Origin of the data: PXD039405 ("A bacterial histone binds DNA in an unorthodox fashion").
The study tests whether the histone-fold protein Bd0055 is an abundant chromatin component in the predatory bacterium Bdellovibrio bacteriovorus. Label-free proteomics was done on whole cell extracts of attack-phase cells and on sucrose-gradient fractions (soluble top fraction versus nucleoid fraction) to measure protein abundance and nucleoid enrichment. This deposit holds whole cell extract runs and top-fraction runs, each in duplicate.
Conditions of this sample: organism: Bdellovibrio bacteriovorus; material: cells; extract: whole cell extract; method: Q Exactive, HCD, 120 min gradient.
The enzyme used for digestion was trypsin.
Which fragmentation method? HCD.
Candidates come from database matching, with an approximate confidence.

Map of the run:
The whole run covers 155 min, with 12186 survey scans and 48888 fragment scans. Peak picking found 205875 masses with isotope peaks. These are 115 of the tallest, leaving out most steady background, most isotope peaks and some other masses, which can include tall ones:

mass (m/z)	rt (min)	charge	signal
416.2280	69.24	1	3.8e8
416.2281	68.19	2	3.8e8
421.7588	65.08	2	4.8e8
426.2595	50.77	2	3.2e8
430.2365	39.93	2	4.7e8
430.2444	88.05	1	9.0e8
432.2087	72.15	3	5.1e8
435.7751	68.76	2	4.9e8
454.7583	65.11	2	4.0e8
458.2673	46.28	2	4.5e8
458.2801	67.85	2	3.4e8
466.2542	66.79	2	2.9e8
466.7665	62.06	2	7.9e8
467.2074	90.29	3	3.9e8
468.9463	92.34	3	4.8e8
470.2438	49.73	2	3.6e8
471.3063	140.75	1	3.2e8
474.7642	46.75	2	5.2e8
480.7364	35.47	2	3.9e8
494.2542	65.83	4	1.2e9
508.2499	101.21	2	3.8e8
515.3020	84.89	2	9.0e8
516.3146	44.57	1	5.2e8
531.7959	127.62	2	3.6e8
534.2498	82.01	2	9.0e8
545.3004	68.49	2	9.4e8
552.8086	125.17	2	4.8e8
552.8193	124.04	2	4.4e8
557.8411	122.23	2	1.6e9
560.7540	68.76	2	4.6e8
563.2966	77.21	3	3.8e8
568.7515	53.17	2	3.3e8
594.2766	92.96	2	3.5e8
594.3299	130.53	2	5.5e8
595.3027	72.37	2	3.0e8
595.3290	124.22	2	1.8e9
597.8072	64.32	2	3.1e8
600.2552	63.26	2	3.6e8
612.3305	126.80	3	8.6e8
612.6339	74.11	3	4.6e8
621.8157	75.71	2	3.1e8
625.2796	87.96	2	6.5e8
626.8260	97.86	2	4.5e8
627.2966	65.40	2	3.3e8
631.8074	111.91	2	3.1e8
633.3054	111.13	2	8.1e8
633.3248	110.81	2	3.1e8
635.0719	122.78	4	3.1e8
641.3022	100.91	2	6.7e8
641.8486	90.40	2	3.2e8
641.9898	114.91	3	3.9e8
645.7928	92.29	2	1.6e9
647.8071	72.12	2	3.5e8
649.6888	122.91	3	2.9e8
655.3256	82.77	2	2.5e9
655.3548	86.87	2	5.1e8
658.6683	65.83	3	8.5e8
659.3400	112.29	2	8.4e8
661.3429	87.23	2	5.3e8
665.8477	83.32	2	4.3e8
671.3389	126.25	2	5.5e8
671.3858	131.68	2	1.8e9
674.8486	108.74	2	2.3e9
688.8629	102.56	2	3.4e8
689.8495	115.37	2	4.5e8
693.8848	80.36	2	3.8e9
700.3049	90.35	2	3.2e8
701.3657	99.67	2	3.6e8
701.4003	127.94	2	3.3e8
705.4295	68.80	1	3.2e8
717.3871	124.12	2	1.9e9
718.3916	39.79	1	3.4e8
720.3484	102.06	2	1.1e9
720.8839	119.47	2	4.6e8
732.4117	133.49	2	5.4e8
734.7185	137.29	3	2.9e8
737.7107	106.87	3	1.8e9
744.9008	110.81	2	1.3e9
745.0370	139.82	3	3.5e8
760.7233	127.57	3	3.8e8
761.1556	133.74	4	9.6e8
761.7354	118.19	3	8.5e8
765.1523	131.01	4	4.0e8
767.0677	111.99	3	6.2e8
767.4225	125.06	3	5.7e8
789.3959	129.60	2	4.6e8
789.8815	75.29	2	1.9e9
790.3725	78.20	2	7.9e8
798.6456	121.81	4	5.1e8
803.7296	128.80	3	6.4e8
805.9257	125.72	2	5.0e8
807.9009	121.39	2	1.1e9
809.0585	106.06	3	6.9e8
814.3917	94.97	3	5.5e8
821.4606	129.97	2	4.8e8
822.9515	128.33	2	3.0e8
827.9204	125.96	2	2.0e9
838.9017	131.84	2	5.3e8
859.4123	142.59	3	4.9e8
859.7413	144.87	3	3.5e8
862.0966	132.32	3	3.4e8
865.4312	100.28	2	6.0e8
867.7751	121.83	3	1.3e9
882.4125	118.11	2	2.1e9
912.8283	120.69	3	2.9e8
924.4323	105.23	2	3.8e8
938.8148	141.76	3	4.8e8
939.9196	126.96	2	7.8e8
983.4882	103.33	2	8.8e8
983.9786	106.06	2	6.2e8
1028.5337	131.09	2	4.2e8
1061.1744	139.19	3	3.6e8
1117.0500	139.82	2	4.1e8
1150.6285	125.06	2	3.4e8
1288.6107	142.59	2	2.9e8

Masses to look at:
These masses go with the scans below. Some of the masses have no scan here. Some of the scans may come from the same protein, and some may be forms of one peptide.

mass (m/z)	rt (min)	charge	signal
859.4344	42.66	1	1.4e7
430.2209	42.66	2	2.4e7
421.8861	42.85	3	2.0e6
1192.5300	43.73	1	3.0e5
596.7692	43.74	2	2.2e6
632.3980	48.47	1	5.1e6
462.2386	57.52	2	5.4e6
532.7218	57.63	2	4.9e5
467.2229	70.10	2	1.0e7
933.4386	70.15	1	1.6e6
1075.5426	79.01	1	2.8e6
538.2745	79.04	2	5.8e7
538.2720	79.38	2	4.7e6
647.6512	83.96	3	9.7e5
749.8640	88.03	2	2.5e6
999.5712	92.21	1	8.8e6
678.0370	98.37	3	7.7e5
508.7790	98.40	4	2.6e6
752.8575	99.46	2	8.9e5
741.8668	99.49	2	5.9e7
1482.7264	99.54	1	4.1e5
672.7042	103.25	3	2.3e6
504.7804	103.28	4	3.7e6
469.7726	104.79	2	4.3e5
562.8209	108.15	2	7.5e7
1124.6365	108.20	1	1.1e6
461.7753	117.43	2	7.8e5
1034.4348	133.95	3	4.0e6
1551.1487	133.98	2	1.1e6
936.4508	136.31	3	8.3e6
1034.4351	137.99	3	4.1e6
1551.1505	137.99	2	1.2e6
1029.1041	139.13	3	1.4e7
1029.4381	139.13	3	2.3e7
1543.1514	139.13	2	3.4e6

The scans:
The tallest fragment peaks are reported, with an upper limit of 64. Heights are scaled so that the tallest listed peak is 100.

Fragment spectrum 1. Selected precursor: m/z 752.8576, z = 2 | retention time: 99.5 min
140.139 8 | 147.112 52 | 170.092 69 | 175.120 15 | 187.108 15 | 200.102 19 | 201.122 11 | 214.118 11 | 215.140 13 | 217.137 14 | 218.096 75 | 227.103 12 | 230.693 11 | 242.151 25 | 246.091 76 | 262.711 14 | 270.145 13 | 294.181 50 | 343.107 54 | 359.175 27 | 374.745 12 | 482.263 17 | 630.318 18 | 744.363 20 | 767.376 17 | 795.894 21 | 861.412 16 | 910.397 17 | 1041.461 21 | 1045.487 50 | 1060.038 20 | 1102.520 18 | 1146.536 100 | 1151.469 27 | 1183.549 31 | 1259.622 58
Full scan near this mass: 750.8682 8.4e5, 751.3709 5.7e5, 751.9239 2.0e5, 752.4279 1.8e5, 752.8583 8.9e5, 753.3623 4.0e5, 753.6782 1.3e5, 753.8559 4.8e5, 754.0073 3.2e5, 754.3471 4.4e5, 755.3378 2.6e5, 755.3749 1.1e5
Interpreted peaks:
147.112	y1
294.181	y2
482.263	y4
1045.487	y9
1146.536	y10
1259.622	y11
630.318	y11^2
246.091	b2
359.175	b3
218.096	a2
215.140	int. LT
Proposed peptides: {"NMLTGQNLESTFK, carrying a sodium ion in place of a proton (+21.982 Da) at an undetermined site": "highly likely"}
Protein: Elongation factor P (efp, Q6MKB4)

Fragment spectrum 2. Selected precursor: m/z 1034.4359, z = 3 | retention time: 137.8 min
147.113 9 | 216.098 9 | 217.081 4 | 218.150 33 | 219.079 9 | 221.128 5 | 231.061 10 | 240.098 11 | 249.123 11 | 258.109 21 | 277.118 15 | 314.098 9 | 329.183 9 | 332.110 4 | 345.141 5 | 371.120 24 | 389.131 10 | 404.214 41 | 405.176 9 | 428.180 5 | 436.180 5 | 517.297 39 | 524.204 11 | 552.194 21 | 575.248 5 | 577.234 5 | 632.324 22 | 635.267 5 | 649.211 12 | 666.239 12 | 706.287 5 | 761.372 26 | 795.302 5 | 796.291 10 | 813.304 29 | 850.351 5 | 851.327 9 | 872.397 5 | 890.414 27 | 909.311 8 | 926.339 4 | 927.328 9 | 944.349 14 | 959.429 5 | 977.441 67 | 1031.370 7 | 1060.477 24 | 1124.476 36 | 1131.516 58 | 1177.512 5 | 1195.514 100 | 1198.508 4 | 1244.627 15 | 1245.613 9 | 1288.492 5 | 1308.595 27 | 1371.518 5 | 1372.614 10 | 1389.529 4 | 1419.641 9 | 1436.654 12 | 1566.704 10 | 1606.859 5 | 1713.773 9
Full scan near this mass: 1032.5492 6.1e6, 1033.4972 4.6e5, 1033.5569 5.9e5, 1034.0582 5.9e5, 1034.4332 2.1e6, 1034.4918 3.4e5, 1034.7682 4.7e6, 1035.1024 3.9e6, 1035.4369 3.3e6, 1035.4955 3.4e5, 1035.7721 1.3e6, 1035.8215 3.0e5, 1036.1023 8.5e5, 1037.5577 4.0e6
Interpreted peaks:
147.113	y1
218.150	y2
404.214	y4
517.297	y5
632.324	y6
761.372	y7
890.414	y8
977.441	y9
1124.476	y10
1195.514	y11
1308.595	y12
1436.654	y13
231.061	b2
332.110	b3
389.131	b4
552.194	b5
666.239	b6
813.304	b7
944.349	b8
1031.370	b9
1288.492	b11
1389.529	b12
329.183	y3-18
872.397	y8-18
959.429	y9-18
1060.477	y10-64
1131.516	y11-64
1177.512	y11-18
1419.641	y13-17
314.098	b3-18
371.120	b4-18
649.211	b6-17
795.302	b7-18
926.339	b8-18
927.328	b8-17
1371.518	b12-18
216.098	int. SQ
217.081	int. DT
219.079	int. MS
221.128	int. TF-28
240.098	int. QE-18
249.123	int. TF
258.109	int. QE
277.118	int. FE
345.141	int. SQE
405.176	int. FEQ
436.180	int. TGYN
Proposed peptides: {"DDTGYNFMSQETFEQIAM[+15.9949]SEEDLGEAK": "almost certain"}
Protein: Elongation factor P (efp, Q6MKB4)

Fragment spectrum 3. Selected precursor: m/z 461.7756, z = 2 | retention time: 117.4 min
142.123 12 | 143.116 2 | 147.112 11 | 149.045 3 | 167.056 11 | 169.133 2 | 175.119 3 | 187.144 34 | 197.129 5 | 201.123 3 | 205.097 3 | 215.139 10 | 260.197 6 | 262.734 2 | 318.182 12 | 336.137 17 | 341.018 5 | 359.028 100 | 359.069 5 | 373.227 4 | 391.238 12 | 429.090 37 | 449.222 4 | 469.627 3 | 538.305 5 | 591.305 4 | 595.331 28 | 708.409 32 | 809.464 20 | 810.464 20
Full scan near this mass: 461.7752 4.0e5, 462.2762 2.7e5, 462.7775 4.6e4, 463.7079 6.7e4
Interpreted peaks:
147.112	y1
260.197	y2
391.238	y3
538.305	y4
595.331	y5
708.409	y6
809.464	y7
215.139	b2
373.227	y3-18
197.129	b2-18
187.144	a2
318.182	int. IGF
336.137	int. GFM
449.222	int. IGFM
810.464	y7 iso1
Proposed peptides: {"ITIGFMLK": "almost certain"}
Protein: Glycerol-3-phosphate transporter (glpT, Q6ML66)

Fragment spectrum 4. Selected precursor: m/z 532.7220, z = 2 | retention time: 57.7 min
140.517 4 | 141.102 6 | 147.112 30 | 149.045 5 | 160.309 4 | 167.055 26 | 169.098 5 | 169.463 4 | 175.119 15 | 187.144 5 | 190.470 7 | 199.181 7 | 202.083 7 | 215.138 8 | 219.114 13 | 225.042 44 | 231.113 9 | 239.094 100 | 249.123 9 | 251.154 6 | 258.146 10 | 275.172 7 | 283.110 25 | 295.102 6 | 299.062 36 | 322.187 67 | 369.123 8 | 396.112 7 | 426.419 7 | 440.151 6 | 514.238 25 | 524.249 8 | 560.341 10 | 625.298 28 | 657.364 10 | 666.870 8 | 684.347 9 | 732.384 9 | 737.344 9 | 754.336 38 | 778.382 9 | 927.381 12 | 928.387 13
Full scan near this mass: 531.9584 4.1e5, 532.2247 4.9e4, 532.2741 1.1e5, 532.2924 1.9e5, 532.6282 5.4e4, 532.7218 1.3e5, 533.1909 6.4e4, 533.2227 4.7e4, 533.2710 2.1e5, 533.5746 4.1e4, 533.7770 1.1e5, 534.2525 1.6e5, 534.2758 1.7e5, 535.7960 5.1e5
Interpreted peaks:
175.119	y1
322.187	y2
524.249	y4
625.298	y5
754.336	y6
440.151	b3
283.110	a2
Proposed peptides: {"M[+15.9949]YETSDFR": "almost certain"}
Protein: Elongation factor P (efp, Q6MKB4)

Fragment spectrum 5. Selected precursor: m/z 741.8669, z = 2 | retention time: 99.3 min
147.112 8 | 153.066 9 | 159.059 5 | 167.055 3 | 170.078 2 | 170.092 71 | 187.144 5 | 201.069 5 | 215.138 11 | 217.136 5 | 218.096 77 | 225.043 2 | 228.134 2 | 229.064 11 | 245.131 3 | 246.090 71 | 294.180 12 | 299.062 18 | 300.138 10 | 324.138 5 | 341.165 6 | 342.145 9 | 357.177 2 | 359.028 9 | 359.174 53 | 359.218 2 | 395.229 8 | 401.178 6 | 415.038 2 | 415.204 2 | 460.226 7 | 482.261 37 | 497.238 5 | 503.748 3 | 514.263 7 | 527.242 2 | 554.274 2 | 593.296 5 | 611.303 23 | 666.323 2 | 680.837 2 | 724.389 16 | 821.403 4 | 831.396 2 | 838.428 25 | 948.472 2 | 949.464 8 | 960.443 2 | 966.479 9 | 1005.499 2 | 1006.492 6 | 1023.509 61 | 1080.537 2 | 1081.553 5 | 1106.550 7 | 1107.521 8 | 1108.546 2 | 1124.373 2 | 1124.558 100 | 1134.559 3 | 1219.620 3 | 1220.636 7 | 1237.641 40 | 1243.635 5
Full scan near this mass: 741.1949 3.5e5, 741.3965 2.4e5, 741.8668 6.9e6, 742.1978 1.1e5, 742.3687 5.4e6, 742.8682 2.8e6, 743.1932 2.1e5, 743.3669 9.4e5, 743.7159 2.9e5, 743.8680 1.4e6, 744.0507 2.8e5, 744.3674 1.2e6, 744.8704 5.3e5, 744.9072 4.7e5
Compared with scan 1, the neutral mass is about 21.98 Da lighter. The peaks in common include that scan's b2, b3, y1, y2 and y4. Moved by the same mass: that scan's y9 to 1023.509, y10 to 1124.558, y11 to 1237.641.
Interpreted peaks:
147.112	y1
294.180	y2
395.229	y3
482.261	y4
611.303	y5
724.389	y6
838.428	y7
1023.509	y9
1124.558	y10
1237.641	y11
246.090	b2
359.174	b3
460.226	b4
593.296	y5-18
821.403	y7-17
948.472	y8-18
949.464	y8-17
1005.499	y9-18
1006.492	y9-17
503.748	y9-17^2
1106.550	y10-18
1107.521	y10-17
554.274	y10-17^2
1219.620	y11-18
229.064	b2-17
341.165	b3-18
342.145	b3-17
218.096	a2
187.144	int. LT-28
215.138	int. LT
217.136	int. ML-28
228.134	int. NL
245.131	int. ML
357.177	int. NLE
401.178	int. TGQN
Proposed peptides: {"NMLTGQNLESTFK": "almost certain"}
Protein: Elongation factor P (efp, Q6MKB4)

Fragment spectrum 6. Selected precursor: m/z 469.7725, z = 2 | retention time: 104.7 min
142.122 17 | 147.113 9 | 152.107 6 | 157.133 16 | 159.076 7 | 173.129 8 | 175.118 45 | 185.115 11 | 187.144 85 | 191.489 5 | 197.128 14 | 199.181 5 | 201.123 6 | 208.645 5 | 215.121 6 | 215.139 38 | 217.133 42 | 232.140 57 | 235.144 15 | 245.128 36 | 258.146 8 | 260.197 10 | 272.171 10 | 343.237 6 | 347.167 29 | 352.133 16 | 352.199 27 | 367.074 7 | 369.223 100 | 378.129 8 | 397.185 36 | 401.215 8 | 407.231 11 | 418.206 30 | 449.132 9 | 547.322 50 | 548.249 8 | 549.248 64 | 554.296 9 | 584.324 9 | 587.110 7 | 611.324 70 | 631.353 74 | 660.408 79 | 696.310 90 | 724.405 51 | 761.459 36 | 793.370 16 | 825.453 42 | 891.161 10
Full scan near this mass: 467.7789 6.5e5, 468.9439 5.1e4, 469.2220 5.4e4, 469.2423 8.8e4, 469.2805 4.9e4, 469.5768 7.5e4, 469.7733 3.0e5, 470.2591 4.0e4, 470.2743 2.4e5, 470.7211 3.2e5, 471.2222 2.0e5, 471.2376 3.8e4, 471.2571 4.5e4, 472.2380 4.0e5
Compared with scan 3, this peptide measures about 15.99 Da heavier. Recurring here: that scan's b2, y1 and y2. Moved by the same mass: scan 3's y3 to 407.231, y4 to 554.296, y5 to 611.324, y6 to 724.405, y7 to 825.453.
Interpreted peaks:
147.113	y1
260.197	y2
407.231	y3
554.296	y4
611.324	y5
724.405	y6
825.453	y7
215.139	b2
547.322	y5-64
660.408	y6-64
761.459	y7-64
197.128	b2-18
187.144	a2
352.133	int. GFM[+15.9949]
Proposed peptides: {"ITIGFM[+15.9949]LK": "almost certain"}
Protein: Glycerol-3-phosphate transporter (glpT, Q6ML66)

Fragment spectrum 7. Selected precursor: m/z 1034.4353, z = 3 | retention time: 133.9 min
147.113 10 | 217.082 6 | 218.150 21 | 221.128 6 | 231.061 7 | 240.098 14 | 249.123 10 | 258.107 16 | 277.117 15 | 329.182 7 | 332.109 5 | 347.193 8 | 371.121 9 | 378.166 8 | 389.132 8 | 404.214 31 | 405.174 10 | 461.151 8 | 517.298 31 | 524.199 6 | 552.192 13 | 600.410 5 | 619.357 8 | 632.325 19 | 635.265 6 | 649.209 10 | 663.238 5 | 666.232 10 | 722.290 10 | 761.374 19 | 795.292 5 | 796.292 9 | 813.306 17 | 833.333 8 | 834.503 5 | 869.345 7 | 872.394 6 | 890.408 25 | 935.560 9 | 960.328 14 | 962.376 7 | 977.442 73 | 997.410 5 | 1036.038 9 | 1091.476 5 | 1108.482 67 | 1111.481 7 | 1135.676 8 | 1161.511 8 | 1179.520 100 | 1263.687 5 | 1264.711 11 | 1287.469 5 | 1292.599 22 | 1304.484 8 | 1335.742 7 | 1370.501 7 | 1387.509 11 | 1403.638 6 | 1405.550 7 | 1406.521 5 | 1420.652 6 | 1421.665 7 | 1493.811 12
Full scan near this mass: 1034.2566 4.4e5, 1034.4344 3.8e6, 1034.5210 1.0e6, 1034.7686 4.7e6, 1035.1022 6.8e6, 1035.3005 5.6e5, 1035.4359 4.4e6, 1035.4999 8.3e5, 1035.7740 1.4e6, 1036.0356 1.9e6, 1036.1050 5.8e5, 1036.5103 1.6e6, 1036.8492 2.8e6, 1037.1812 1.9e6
The same precursor as scan 2, but 4 min earlier. A modification may sit on another residue here, which would move the fragments between the two sites. The peaks in common include scan 2's y1, y2, y4, y5, y6, y7, y8 and y9.
Interpreted peaks:
147.113	y1
218.150	y2
347.193	y3
404.214	y4
517.298	y5
632.325	y6
761.374	y7
890.408	y8
977.442	y9
1108.482	y10
1179.520	y11
1292.599	y12
1420.652	y13
231.061	b2
332.109	b3
389.132	b4
552.192	b5
666.232	b6
813.306	b7
1304.484	b11
329.182	y3-18
872.394	y8-18
1161.511	y11-18
1403.638	y13-17
371.121	b4-18
649.209	b6-17
795.292	b7-18
1387.509	b12-18
524.199	a5
217.082	int. DT
221.128	int. TF-28
240.098	int. QE-18
249.123	int. TF
258.107	int. QE
277.117	int. FE
378.166	int. ETF
405.174	int. FEQ
461.151	int. SEED
1421.665	y13 iso1
Proposed peptides: {"DDTGYNFM[+15.9949]SQETFEQIAMSEEDLGEAK": "almost certain"}
Protein: Elongation factor P (efp, Q6MKB4)

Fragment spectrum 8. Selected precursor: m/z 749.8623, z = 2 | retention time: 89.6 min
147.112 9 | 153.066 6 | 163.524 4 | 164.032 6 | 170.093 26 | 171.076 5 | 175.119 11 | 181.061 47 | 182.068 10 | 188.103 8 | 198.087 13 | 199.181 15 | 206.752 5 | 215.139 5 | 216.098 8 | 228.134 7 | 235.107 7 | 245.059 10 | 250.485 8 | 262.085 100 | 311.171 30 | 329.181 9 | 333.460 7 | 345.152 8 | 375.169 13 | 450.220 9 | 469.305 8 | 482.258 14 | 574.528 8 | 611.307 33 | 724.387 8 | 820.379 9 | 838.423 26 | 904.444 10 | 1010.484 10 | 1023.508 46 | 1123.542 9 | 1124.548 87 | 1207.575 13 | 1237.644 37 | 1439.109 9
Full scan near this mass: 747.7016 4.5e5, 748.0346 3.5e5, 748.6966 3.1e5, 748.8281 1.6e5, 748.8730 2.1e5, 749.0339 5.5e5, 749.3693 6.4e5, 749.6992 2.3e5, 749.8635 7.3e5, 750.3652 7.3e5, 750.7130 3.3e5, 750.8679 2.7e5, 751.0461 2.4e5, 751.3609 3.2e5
Against scan 5, this peptide measures about 15.99 Da heavier. The peaks in common include that scan's y1, y4, y5, y6, y7, y9, y10 and y11. Moved by the same mass: scan 5's b2 to 262.085, b3 to 375.169.
Interpreted peaks:
147.112	y1
482.258	y4
611.307	y5
724.387	y6
838.423	y7
1023.508	y9
1124.548	y10
1237.644	y11
262.085	b2
375.169	b3
198.087	b2-64
245.059	b2-17
311.171	b3-64
215.139	int. LT
228.134	int. NL
Proposed peptides: {"NM[+15.9949]LTGQNLESTFK": "almost certain"}
Protein: Elongation factor P (efp, Q6MKB4)

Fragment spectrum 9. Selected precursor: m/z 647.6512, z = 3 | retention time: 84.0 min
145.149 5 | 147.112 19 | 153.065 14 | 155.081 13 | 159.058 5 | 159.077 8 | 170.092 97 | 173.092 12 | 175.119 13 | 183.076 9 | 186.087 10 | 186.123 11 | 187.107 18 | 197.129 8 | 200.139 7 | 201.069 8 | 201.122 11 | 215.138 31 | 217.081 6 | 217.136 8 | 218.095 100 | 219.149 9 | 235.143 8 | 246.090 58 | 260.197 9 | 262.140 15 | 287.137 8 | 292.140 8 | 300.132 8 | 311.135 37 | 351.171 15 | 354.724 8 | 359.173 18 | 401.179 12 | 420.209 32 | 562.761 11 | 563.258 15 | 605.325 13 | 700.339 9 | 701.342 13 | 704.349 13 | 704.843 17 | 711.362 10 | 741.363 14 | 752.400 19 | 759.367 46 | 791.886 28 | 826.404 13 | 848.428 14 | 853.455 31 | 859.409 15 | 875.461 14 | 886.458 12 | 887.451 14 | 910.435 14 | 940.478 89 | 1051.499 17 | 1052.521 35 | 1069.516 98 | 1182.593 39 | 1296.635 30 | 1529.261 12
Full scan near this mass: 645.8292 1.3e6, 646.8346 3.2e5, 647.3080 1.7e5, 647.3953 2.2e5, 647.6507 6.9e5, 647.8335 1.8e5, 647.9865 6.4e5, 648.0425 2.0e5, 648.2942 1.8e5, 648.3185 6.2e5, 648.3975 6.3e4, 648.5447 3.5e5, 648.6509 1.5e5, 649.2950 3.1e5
Compared with scan 5, this peptide measures about 458.21 Da heavier. The peaks in common include scan 5's b2, b3 and y1. Moved by the same mass: scan 5's y2 to 752.400 (y6 here), y4 to 940.478 (y8 here), y5 to 1069.516 (y9 here), y6 to 1182.593 (y10 here), y7 to 1296.635 (y11 here).
Interpreted peaks:
147.112	y1
420.209	y4
605.325	y5
752.400	y6
940.478	y8
1069.516	y9
1182.593	y10
1296.635	y11
741.363	y13^2
791.886	y14^2
848.428	y15^2
246.090	b2
359.173	b3
1051.499	y9-18
704.349	y12-17^2
218.095	a2
159.077	int. TG
186.087	int. GQ
197.129	int. LT-18
215.138	int. LT
217.081	int. ES
300.132	int. GQN
401.179	int. TGQN
Proposed peptides: {"NMLTGQNLESTFK[+57.0215]SGEK": "highly likely"}
Protein: Elongation factor P (efp, Q6MKB4)

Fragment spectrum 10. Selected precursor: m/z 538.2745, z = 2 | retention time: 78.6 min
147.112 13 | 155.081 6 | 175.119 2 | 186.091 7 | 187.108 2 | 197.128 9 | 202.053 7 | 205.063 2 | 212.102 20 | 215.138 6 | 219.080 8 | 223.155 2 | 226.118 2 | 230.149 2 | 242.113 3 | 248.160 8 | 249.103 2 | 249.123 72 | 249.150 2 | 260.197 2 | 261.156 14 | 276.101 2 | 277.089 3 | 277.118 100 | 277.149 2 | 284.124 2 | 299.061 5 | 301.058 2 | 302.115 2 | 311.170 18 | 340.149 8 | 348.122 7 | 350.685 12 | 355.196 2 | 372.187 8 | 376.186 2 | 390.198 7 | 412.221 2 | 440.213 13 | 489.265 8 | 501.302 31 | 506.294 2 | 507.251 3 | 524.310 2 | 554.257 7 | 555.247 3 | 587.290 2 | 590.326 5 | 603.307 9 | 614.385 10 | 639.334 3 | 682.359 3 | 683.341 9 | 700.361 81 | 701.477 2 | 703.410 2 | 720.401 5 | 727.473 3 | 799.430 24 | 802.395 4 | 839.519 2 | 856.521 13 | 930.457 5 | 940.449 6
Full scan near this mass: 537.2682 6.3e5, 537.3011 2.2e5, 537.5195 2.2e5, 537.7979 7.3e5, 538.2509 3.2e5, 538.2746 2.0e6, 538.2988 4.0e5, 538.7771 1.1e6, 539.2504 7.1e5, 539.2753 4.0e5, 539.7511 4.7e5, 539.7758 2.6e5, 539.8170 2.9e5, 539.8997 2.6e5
Interpreted peaks:
147.112	y1
261.156	y2
390.198	y3
489.265	y4
603.307	y5
700.361	y6
350.685	y6^2
799.430	y7
277.118	b2
376.186	b3
372.187	y3-18
683.341	y6-17
249.123	a2
197.128	int. VP
212.102	int. PN
311.170	int. VPN
440.213	int. EVPN
554.257	int. PNVEN
Proposed peptides: {"FEVPNVENK": "almost certain"}
Protein: Elongation factor P (efp, Q6MKB4)

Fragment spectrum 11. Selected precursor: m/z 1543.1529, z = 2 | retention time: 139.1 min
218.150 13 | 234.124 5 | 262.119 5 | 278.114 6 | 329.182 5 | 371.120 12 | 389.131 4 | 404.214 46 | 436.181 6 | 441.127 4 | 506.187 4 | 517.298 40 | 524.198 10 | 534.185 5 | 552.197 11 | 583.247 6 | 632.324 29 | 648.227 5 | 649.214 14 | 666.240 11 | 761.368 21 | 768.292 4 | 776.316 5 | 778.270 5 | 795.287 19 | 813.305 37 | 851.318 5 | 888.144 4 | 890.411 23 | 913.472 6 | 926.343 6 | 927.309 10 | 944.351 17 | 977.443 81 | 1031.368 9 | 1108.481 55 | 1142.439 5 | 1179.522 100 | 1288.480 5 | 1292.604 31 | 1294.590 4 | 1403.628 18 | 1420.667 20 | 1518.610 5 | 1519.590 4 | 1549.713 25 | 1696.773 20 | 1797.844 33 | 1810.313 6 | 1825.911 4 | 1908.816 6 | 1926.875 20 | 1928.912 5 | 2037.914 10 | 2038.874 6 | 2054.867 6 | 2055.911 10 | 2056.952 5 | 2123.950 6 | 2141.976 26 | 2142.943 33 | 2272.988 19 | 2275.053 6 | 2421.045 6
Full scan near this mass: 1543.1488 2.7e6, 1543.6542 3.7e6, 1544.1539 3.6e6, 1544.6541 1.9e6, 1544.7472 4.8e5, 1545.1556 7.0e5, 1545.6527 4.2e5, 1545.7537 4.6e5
Relative to scan 7, the neutral mass is about 15.99 Da lighter. The peaks in common include scan 7's y6, y7, y8, y9, y10, y11, y12 and y13. Shifted by that mass: scan 7's b11 to 1288.480.
Interpreted peaks:
218.150	y2
404.214	y4
517.298	y5
632.324	y6
761.368	y7
890.411	y8
977.443	y9
1108.481	y10
1179.522	y11
1292.604	y12
1420.667	y13
1549.713	y14
1696.773	y15
1926.875	y17
2141.976	y19
2272.988	y20
389.131	b4
552.197	b5
666.240	b6
813.305	b7
944.351	b8
1031.368	b9
1288.480	b11
329.182	y3-18
1403.628	y13-17
2037.914	y18-17
2123.950	y19-18
371.120	b4-18
534.185	b5-18
648.227	b6-18
649.214	b6-17
795.287	b7-18
926.343	b8-18
927.309	b8-17
524.198	a5
234.124	int. NF-28
262.119	int. NF
278.114	int. YN
436.181	int. TGYN
Proposed peptides: {"DDTGYNFMSQETFEQIAMSEEDLGEAK": "almost certain"}
Protein: Elongation factor P (efp, Q6MKB4)

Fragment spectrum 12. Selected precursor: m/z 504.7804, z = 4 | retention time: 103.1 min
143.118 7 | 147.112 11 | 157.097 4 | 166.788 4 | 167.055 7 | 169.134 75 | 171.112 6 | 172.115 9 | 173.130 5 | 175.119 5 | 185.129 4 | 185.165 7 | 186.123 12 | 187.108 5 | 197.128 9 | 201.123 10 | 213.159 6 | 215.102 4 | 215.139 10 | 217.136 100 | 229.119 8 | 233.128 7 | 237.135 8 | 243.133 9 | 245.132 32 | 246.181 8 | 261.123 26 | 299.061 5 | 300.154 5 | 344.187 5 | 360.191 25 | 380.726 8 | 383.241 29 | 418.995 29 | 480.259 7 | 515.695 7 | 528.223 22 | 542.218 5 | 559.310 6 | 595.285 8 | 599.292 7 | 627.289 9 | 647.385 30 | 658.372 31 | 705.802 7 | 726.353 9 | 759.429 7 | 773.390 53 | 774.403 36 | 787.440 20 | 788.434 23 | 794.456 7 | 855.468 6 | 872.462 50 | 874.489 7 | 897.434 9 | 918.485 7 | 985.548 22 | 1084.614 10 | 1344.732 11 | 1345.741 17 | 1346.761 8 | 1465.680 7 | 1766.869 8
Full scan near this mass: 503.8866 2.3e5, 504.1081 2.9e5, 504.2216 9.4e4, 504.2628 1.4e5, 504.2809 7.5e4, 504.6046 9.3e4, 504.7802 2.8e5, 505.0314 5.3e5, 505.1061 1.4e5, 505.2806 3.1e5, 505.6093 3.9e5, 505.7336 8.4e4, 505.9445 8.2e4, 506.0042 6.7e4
Interpreted peaks:
147.112	y1
246.181	y2
383.241	y3
658.372	y5
773.390	y6
872.462	y7
985.548	y8
1084.614	y9
1344.732	y11
245.132	b2
217.136	a2
300.154	int. LEG
360.191	int. PYV
528.223	int. DFQH
1345.741	y11 iso1
Proposed peptides: {"IMLEGKPYVIVDFQHVK": "almost certain"}
Protein: Elongation factor P (efp, Q6MKB4)

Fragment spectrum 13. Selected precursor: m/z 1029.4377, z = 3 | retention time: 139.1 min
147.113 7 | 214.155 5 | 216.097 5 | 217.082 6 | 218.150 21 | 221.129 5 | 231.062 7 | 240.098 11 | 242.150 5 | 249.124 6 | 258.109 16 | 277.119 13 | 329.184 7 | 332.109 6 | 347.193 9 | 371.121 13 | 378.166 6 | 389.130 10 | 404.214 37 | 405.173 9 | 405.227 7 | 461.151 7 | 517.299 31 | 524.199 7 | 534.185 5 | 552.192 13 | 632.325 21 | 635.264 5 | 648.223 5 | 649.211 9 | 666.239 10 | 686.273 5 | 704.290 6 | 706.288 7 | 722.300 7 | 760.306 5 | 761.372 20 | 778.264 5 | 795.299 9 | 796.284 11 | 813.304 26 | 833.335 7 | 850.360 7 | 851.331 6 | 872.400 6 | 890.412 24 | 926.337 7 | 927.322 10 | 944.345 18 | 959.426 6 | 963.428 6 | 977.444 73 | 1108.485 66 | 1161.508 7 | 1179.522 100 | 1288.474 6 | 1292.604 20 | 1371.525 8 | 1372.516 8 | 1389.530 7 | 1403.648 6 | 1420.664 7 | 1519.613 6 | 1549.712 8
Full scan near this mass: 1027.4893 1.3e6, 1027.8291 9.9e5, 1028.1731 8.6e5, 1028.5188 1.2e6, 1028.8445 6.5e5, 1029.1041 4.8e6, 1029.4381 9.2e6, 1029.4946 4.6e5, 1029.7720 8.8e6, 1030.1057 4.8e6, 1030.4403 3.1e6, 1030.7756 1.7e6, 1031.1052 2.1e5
Interpreted peaks:
147.113	y1
218.150	y2
347.193	y3
404.214	y4
517.299	y5
632.325	y6
761.372	y7
890.412	y8
977.444	y9
1108.485	y10
1179.522	y11
1292.604	y12
1420.664	y13
1549.712	y14
231.062	b2
332.109	b3
389.130	b4
552.192	b5
666.239	b6
813.304	b7
944.345	b8
1288.474	b11
1389.530	b12
329.184	y3-18
872.400	y8-18
959.426	y9-18
1161.508	y11-18
1403.648	y13-17
371.121	b4-18
534.185	b5-18
648.223	b6-18
649.211	b6-17
795.299	b7-18
796.284	b7-17
926.337	b8-18
927.322	b8-17
1371.525	b12-18
524.199	a5
214.155	int. QI-28
216.097	int. SQ
217.082	int. DT
221.129	int. TF-28
240.098	int. QE-18
242.150	int. QI
249.124	int. TF
258.109	int. QE
277.119	int. FE
378.166	int. ETF
461.151	int. SEED
Proposed peptides: {"DDTGYNFMSQETFEQIAMSEEDLGEAK at M+1": "almost certain"}
Protein: Elongation factor P (efp, Q6MKB4)

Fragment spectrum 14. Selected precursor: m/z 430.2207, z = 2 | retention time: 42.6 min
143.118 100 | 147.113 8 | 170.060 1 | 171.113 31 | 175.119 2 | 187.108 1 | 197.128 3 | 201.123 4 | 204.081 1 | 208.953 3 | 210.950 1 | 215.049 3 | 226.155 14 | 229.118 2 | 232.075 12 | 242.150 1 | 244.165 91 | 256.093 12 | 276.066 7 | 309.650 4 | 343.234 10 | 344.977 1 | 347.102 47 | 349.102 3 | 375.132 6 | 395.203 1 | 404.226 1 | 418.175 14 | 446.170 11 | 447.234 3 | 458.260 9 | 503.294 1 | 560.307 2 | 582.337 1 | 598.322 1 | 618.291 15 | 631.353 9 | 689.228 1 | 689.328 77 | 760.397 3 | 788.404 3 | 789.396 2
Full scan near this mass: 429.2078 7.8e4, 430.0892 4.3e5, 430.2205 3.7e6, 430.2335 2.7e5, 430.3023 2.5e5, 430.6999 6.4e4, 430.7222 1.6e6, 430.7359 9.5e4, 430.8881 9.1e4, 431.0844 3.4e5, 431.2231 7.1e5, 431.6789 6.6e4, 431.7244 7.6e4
Interpreted peaks:
147.113	y1
244.165	y2
343.234	y3
458.260	y4
618.291	y5
309.650	y5^2
689.328	y6
788.404	y7
171.113	b2
242.150	b3
226.155	y2-18
143.118	a2
197.128	int. VP
204.081	int. AC[+57.0215]-28
232.075	int. AC[+57.0215]
276.066	int. C[+57.0215]D
347.102	int. AC[+57.0215]D
375.132	int. C[+57.0215]DV
446.170	int. VAC[+57.0215]D
Proposed peptides: {"AVAC[+57.0215]DVPK": "almost certain"}
Protein: Elongation factor P (efp, Q6MKB4)

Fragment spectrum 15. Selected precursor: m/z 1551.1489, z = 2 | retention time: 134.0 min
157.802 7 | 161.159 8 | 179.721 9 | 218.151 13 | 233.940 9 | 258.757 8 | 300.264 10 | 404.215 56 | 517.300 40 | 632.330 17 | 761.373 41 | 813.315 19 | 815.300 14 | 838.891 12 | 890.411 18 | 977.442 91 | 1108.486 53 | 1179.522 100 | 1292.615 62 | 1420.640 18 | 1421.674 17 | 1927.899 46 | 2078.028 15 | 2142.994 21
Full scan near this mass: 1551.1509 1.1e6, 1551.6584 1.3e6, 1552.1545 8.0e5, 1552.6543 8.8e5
Same neutral mass as scan 7, in a different charge state and at about the same time. Shared peaks include scan 7's y6, y7, y8, y9, y10, y11, y12 and y13.
Interpreted peaks:
218.151	y2
404.215	y4
517.300	y5
632.330	y6
761.373	y7
890.411	y8
977.442	y9
1108.486	y10
1179.522	y11
1292.615	y12
1420.640	y13
813.315	b7
Proposed peptides: {"DDTGYNFM[+15.9949]SQETFEQIAMSEEDLGEAK": "highly likely"}
Protein: Elongation factor P (efp, Q6MKB4)

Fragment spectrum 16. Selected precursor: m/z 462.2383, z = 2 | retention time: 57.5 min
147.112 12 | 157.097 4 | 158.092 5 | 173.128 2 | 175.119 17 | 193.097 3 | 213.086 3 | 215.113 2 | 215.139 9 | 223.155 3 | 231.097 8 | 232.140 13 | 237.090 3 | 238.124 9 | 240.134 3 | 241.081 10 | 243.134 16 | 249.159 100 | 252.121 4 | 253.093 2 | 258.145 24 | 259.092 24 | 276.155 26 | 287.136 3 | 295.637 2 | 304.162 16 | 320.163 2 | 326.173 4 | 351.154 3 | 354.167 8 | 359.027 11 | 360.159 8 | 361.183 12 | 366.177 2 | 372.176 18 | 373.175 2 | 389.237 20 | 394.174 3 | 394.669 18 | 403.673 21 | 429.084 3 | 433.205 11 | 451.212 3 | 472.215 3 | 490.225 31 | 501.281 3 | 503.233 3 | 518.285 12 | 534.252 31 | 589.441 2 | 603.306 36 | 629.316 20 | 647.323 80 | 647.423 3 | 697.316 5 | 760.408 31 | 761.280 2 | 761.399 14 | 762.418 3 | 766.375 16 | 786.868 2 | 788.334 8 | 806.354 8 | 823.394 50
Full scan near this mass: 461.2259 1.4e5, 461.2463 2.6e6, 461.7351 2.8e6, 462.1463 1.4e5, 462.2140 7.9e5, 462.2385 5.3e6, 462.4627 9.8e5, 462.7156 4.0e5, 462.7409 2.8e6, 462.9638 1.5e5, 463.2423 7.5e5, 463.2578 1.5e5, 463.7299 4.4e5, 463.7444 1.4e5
Interpreted peaks:
175.119	y1
232.140	y2
361.183	y3
490.225	y4
603.306	y5
766.375	y6
823.394	y7
157.097	b2
320.163	b3
158.092	y1-17
215.113	y2-17
472.215	y4-18
354.167	int. LEE-18
372.176	int. LEE
Proposed peptides: {"VGYLEEGR at M+1": "highly likely"}
Further peaks fit a co-eluting peptide: HLDHSESLETYTEER/4 at m/z 462.21, with y2 304.162, b3 366.177, y3 433.205, b4 503.233, y4 534.252, y5 697.316

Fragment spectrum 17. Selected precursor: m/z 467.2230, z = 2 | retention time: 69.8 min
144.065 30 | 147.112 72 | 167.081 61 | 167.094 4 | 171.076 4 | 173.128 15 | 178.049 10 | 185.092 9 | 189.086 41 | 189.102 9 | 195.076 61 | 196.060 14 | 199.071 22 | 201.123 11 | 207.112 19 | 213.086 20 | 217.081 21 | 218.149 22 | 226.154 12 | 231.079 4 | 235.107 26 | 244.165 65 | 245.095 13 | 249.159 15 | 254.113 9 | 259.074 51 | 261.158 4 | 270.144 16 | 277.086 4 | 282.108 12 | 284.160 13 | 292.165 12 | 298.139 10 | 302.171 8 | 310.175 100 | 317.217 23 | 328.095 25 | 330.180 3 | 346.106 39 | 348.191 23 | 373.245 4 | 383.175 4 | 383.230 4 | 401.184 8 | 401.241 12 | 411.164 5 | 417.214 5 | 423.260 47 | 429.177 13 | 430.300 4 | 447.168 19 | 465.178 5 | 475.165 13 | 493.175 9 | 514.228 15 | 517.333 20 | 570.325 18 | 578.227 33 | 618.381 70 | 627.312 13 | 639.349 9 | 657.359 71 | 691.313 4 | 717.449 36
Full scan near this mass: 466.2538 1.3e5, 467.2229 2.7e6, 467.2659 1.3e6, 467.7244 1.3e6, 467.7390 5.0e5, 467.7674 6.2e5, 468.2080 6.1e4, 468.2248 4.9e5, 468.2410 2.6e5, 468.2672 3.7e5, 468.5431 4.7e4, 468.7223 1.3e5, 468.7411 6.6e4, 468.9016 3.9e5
Interpreted peaks:
147.112	y1
310.175	y2
423.260	y3
570.325	y4
657.359	y5
277.086	b2
292.165	y2-18
639.349	y5-18
213.086	b2-64
259.074	b2-18
346.106	b3-18
493.175	b4-18
330.180	int. SFL-18
348.191	int. SFL
Proposed peptides: {"EM[+15.9949]SFLYK": "almost certain"}
Protein: Elongation factor P (efp, Q6MKB4)
Further peaks fit a co-eluting peptide: DTVTSIVAK/2 at m/z 467.27, with b2 217.081, y2 218.149, y3 317.217, y4 430.300, y5 517.333, y6 618.381, y7 717.449

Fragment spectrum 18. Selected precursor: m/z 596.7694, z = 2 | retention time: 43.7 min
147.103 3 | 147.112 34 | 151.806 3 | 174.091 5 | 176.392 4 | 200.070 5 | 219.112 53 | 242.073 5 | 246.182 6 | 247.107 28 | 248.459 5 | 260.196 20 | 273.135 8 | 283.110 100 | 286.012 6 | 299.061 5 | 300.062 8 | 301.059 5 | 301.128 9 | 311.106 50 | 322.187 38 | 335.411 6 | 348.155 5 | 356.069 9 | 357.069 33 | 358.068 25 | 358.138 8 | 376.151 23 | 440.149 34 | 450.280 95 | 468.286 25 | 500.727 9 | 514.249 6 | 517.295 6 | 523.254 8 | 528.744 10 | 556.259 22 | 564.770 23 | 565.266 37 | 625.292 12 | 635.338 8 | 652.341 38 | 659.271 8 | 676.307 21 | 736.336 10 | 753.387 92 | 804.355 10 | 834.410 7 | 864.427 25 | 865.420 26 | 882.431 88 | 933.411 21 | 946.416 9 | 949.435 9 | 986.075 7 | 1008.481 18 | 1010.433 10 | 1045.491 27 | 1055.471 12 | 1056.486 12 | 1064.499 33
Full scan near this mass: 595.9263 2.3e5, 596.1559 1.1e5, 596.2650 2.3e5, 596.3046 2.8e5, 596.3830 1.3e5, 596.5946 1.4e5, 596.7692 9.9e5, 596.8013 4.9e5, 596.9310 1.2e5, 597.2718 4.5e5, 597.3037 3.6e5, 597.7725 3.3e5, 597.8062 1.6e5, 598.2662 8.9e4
Relative to scan 4, this peptide measures about 128.09 Da heavier. The peaks in common include that scan's b3. Moved by the same mass: that scan's y2 to 450.280 (y3 here), y4 to 652.341 (y5 here), y5 to 753.387 (y6 here), y6 to 882.431 (y7 here).
Interpreted peaks:
147.112	y1
450.280	y3
652.341	y5
753.387	y6
882.431	y7
1045.491	y8
523.254	y8^2
311.106	b2
440.149	b3
864.427	y7-18
514.249	y8-18^2
247.107	b2-64
376.151	b3-64
283.110	a2
564.770	precursor-64^2
Proposed peptides: {"M[+15.9949]YETSDFRK": "almost certain"}
Protein: Elongation factor P (efp, Q6MKB4)

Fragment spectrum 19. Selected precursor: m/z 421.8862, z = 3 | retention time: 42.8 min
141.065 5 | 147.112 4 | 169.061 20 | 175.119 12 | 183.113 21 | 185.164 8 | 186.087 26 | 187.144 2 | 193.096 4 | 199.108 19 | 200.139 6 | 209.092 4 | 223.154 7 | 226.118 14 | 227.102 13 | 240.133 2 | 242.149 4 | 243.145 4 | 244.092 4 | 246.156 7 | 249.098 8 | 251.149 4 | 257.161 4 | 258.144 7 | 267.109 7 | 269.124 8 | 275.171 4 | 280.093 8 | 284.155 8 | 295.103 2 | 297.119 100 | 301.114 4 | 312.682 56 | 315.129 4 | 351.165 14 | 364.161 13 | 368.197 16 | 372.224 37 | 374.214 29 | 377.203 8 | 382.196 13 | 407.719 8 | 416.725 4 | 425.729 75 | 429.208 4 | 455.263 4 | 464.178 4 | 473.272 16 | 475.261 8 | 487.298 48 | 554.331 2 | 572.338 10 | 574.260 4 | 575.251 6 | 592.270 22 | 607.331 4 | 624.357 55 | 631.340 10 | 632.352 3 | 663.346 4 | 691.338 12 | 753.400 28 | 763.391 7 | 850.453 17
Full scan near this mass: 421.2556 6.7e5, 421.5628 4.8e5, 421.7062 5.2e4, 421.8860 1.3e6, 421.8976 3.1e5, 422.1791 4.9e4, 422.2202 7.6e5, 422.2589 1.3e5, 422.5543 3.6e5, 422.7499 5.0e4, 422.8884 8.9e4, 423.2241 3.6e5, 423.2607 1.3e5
Interpreted peaks:
175.119	y1
246.156	y2
374.214	y3
487.298	y4
624.357	y5
312.682	y5^2
753.400	y6
377.203	y6^2
850.453	y7
425.729	y7^2
475.261	y8^2
315.129	b3
607.331	y5-17
368.197	y6-18^2
416.725	y7-18^2
169.061	b2-18
297.119	b3-18
186.087	int. GQ
199.108	int. PE-28
209.092	int. PE-18
223.154	int. HI-28
227.102	int. PE
242.149	int. IQ
249.098	int. EH-18
251.149	int. HI
267.109	int. EH
364.161	int. PEH
Proposed peptides: {"EGQVPEHIQAR": "almost certain"}
Protein: Uncharacterized protein (Bd0560, Q6MQB6)

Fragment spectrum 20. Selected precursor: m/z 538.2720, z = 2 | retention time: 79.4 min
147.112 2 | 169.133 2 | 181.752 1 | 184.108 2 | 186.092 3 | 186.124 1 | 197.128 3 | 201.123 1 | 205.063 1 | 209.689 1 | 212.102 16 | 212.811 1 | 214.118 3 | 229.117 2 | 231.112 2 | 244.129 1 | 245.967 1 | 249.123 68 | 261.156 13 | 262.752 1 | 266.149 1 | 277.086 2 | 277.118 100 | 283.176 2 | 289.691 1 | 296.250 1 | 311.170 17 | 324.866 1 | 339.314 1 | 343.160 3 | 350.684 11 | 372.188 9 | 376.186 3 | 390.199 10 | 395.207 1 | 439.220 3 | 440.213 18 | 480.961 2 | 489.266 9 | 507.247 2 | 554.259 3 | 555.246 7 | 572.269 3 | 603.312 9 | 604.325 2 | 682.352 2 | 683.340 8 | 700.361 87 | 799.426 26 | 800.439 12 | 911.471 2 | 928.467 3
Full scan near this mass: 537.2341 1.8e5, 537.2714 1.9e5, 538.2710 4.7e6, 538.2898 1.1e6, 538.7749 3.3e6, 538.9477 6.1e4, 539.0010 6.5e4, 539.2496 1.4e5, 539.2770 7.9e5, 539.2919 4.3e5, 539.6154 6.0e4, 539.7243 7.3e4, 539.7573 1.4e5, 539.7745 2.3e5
The same precursor as scan 10. Recurring here: scan 10's y1, y2, y3, y4, y5, y6, y6^2 and y7.
Interpreted peaks:
147.112	y1
261.156	y2
390.199	y3
489.266	y4
603.312	y5
700.361	y6
350.684	y6^2
799.426	y7
928.467	y8
277.118	b2
376.186	b3
244.129	y2-17
372.188	y3-18
682.352	y6-18
683.340	y6-17
249.123	a2
169.133	int. VP-28
184.108	int. PN-28
186.124	int. NV-28
197.128	int. VP
201.123	int. EV-28
212.102	int. PN
214.118	int. NV
229.117	int. EV
311.170	int. VPN
343.160	int. NVE
440.213	int. EVPN
554.259	int. PNVEN
Proposed peptides: {"FEVPNVENK": "highly likely"}
Protein: Elongation factor P (efp, Q6MKB4)

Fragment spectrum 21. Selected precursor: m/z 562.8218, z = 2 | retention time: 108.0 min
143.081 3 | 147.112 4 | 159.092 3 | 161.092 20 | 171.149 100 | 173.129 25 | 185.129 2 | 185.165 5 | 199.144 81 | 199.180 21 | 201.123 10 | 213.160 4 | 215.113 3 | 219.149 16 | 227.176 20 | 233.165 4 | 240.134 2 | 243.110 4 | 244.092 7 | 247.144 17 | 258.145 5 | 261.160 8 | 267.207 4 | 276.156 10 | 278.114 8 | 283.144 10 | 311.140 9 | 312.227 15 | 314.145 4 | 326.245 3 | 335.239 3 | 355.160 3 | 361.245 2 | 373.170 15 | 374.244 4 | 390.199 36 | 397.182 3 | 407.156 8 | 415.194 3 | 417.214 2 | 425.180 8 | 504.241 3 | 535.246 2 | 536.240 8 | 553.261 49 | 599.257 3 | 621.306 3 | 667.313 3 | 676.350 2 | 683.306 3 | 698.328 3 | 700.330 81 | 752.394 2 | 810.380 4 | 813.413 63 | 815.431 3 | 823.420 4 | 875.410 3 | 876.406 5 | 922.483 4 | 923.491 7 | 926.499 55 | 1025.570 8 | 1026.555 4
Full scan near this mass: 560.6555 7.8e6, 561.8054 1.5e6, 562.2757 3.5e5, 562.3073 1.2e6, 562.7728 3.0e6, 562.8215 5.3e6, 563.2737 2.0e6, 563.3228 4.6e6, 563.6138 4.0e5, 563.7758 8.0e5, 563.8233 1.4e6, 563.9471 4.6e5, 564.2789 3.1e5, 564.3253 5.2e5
Interpreted peaks:
147.112	y1
276.156	y2
390.199	y3
553.261	y4
700.330	y5
813.413	y6
926.499	y7
1025.570	y8
199.144	b2
312.227	b3
258.145	y2-18
373.170	y3-17
535.246	y4-18
536.240	y4-17
683.306	y5-17
171.149	a2
185.165	int. VI-28
199.180	int. IL-28
213.160	int. VI
227.176	int. IL
233.165	int. LF-28
244.092	int. NE
261.160	int. LF
278.114	int. YN
283.144	int. FY-28
311.140	int. FY
326.245	int. VIL
374.244	int. ILF
407.156	int. YNE
425.180	int. FYN
Proposed peptides: {"VVILFYNEK": "almost certain"}
Protein: Elongation factor P (efp, Q6MKB4)

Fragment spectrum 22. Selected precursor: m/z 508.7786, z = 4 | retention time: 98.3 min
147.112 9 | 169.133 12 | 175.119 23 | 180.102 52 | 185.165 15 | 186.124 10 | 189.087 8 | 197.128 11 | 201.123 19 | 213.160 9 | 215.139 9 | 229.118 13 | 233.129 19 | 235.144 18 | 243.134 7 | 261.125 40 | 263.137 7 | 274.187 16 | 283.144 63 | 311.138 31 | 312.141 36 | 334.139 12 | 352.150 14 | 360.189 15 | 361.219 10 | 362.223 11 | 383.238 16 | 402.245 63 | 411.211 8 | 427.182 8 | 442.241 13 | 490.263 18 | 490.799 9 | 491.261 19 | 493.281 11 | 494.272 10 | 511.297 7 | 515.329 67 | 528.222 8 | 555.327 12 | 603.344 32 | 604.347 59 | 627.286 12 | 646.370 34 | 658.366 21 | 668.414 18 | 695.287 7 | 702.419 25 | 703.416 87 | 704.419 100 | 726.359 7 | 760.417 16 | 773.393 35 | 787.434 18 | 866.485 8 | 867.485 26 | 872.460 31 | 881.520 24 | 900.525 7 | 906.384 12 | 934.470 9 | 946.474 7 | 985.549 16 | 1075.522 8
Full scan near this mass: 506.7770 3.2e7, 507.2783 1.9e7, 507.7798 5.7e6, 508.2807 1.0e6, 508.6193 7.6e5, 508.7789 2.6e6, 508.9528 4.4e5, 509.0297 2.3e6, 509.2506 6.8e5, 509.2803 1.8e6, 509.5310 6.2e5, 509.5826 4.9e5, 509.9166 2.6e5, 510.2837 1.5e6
Compared with scan 12, the neutral mass is about 15.99 Da heavier. The peaks in common include scan 12's y1, y3, y5, y6, y7 and y8. Shifted by that mass: scan 12's b2 to 261.125.
Interpreted peaks:
147.112	y1
383.238	y3
511.297	y4
658.366	y5
773.393	y6
872.460	y7
985.549	y8
493.281	y8^2
261.125	b2
494.272	y4-17
197.128	b2-64
233.129	a2
Proposed peptides: {"IM[+15.9949]LEGKPYVIVDFQHVK": "almost certain"}
Protein: Elongation factor P (efp, Q6MKB4)

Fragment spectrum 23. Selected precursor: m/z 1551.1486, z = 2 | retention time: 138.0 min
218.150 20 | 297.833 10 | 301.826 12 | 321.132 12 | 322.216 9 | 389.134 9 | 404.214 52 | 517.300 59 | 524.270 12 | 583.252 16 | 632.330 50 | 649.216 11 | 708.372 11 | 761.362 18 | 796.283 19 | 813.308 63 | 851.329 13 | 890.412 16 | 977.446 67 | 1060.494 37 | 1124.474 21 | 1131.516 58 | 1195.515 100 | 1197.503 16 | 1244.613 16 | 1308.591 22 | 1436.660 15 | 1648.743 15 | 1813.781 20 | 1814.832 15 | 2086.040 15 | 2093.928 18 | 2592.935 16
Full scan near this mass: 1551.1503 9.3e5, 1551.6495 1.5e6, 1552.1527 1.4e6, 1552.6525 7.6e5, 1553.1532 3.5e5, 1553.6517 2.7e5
The same precursor as scan 15, but 4 min later. A modification may sit on another residue here, which would move the fragments between the two sites. Recurring here: that scan's b7, y2, y4, y5, y6, y7, y8 and y9.
Interpreted peaks:
218.150	y2
404.214	y4
517.300	y5
632.330	y6
761.362	y7
890.412	y8
977.446	y9
1124.474	y10
1195.515	y11
1308.591	y12
1436.660	y13
389.134	b4
813.308	b7
1131.516	y11-64
649.216	b6-17
796.283	b7-17
Proposed peptides: {"DDTGYNFMSQETFEQIAM[+15.9949]SEEDLGEAK": "almost certain"}
Protein: Elongation factor P (efp, Q6MKB4)

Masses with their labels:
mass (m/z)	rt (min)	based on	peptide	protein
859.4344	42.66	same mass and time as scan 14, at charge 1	AVAC[+57.0215]DVPK	efp
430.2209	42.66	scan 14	AVAC[+57.0215]DVPK	efp
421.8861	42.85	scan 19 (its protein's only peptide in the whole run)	EGQVPEHIQAR	Uncharacterized protein (Q6MQB6) (rests on one peptide)
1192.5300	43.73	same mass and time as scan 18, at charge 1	M[+15.9949]YETSDFRK	efp
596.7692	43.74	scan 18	M[+15.9949]YETSDFRK	efp
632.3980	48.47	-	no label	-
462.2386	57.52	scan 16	VGYLEEGR at M+1	-
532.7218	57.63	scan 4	M[+15.9949]YETSDFR	efp
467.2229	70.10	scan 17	EM[+15.9949]SFLYK	efp
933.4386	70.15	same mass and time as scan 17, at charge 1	EM[+15.9949]SFLYK	efp
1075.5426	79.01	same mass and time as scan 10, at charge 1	FEVPNVENK	efp
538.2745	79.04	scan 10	FEVPNVENK	efp
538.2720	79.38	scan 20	FEVPNVENK	efp
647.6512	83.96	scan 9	NMLTGQNLESTFK[+57.0215]SGEK	efp
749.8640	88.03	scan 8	NM[+15.9949]LTGQNLESTFK	efp
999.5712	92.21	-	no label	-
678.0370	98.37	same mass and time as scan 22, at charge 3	IM[+15.9949]LEGKPYVIVDFQHVK	efp
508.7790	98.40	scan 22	IM[+15.9949]LEGKPYVIVDFQHVK	efp
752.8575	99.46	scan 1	NMLTGQNLESTFK + a sodium ion in place of a proton (+21.982 Da) (site open)	efp
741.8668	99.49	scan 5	NMLTGQNLESTFK	efp
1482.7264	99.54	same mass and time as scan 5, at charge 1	NMLTGQNLESTFK	efp
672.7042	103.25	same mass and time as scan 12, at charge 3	IMLEGKPYVIVDFQHVK	efp
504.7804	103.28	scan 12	IMLEGKPYVIVDFQHVK	efp
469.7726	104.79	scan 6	ITIGFM[+15.9949]LK	glpT
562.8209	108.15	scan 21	VVILFYNEK	efp
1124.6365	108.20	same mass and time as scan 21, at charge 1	VVILFYNEK	efp
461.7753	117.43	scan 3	ITIGFMLK	glpT
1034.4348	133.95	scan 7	DDTGYNFM[+15.9949]SQETFEQIAMSEEDLGEAK	efp
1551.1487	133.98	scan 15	DDTGYNFM[+15.9949]SQETFEQIAMSEEDLGEAK	efp
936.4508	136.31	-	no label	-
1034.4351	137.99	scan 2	DDTGYNFMSQETFEQIAM[+15.9949]SEEDLGEAK	efp
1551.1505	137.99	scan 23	DDTGYNFMSQETFEQIAM[+15.9949]SEEDLGEAK	efp
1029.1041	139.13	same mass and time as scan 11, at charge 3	DDTGYNFMSQETFEQIAMSEEDLGEAK	efp
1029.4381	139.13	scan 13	DDTGYNFMSQETFEQIAMSEEDLGEAK at M+1	efp
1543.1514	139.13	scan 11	DDTGYNFMSQETFEQIAMSEEDLGEAK	efp

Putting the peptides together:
- Scans 1, 2, 4, 5, 7, 8, 9, 10, 11, 12, 13, 14, 15, 17, 18, 20, 21, 22 and 23: 10 peptides of Elongation factor P (efp, Q6MKB4). These scans cover residues 1-9, 13-29, 43-102 and 111-127 of its 188 residues.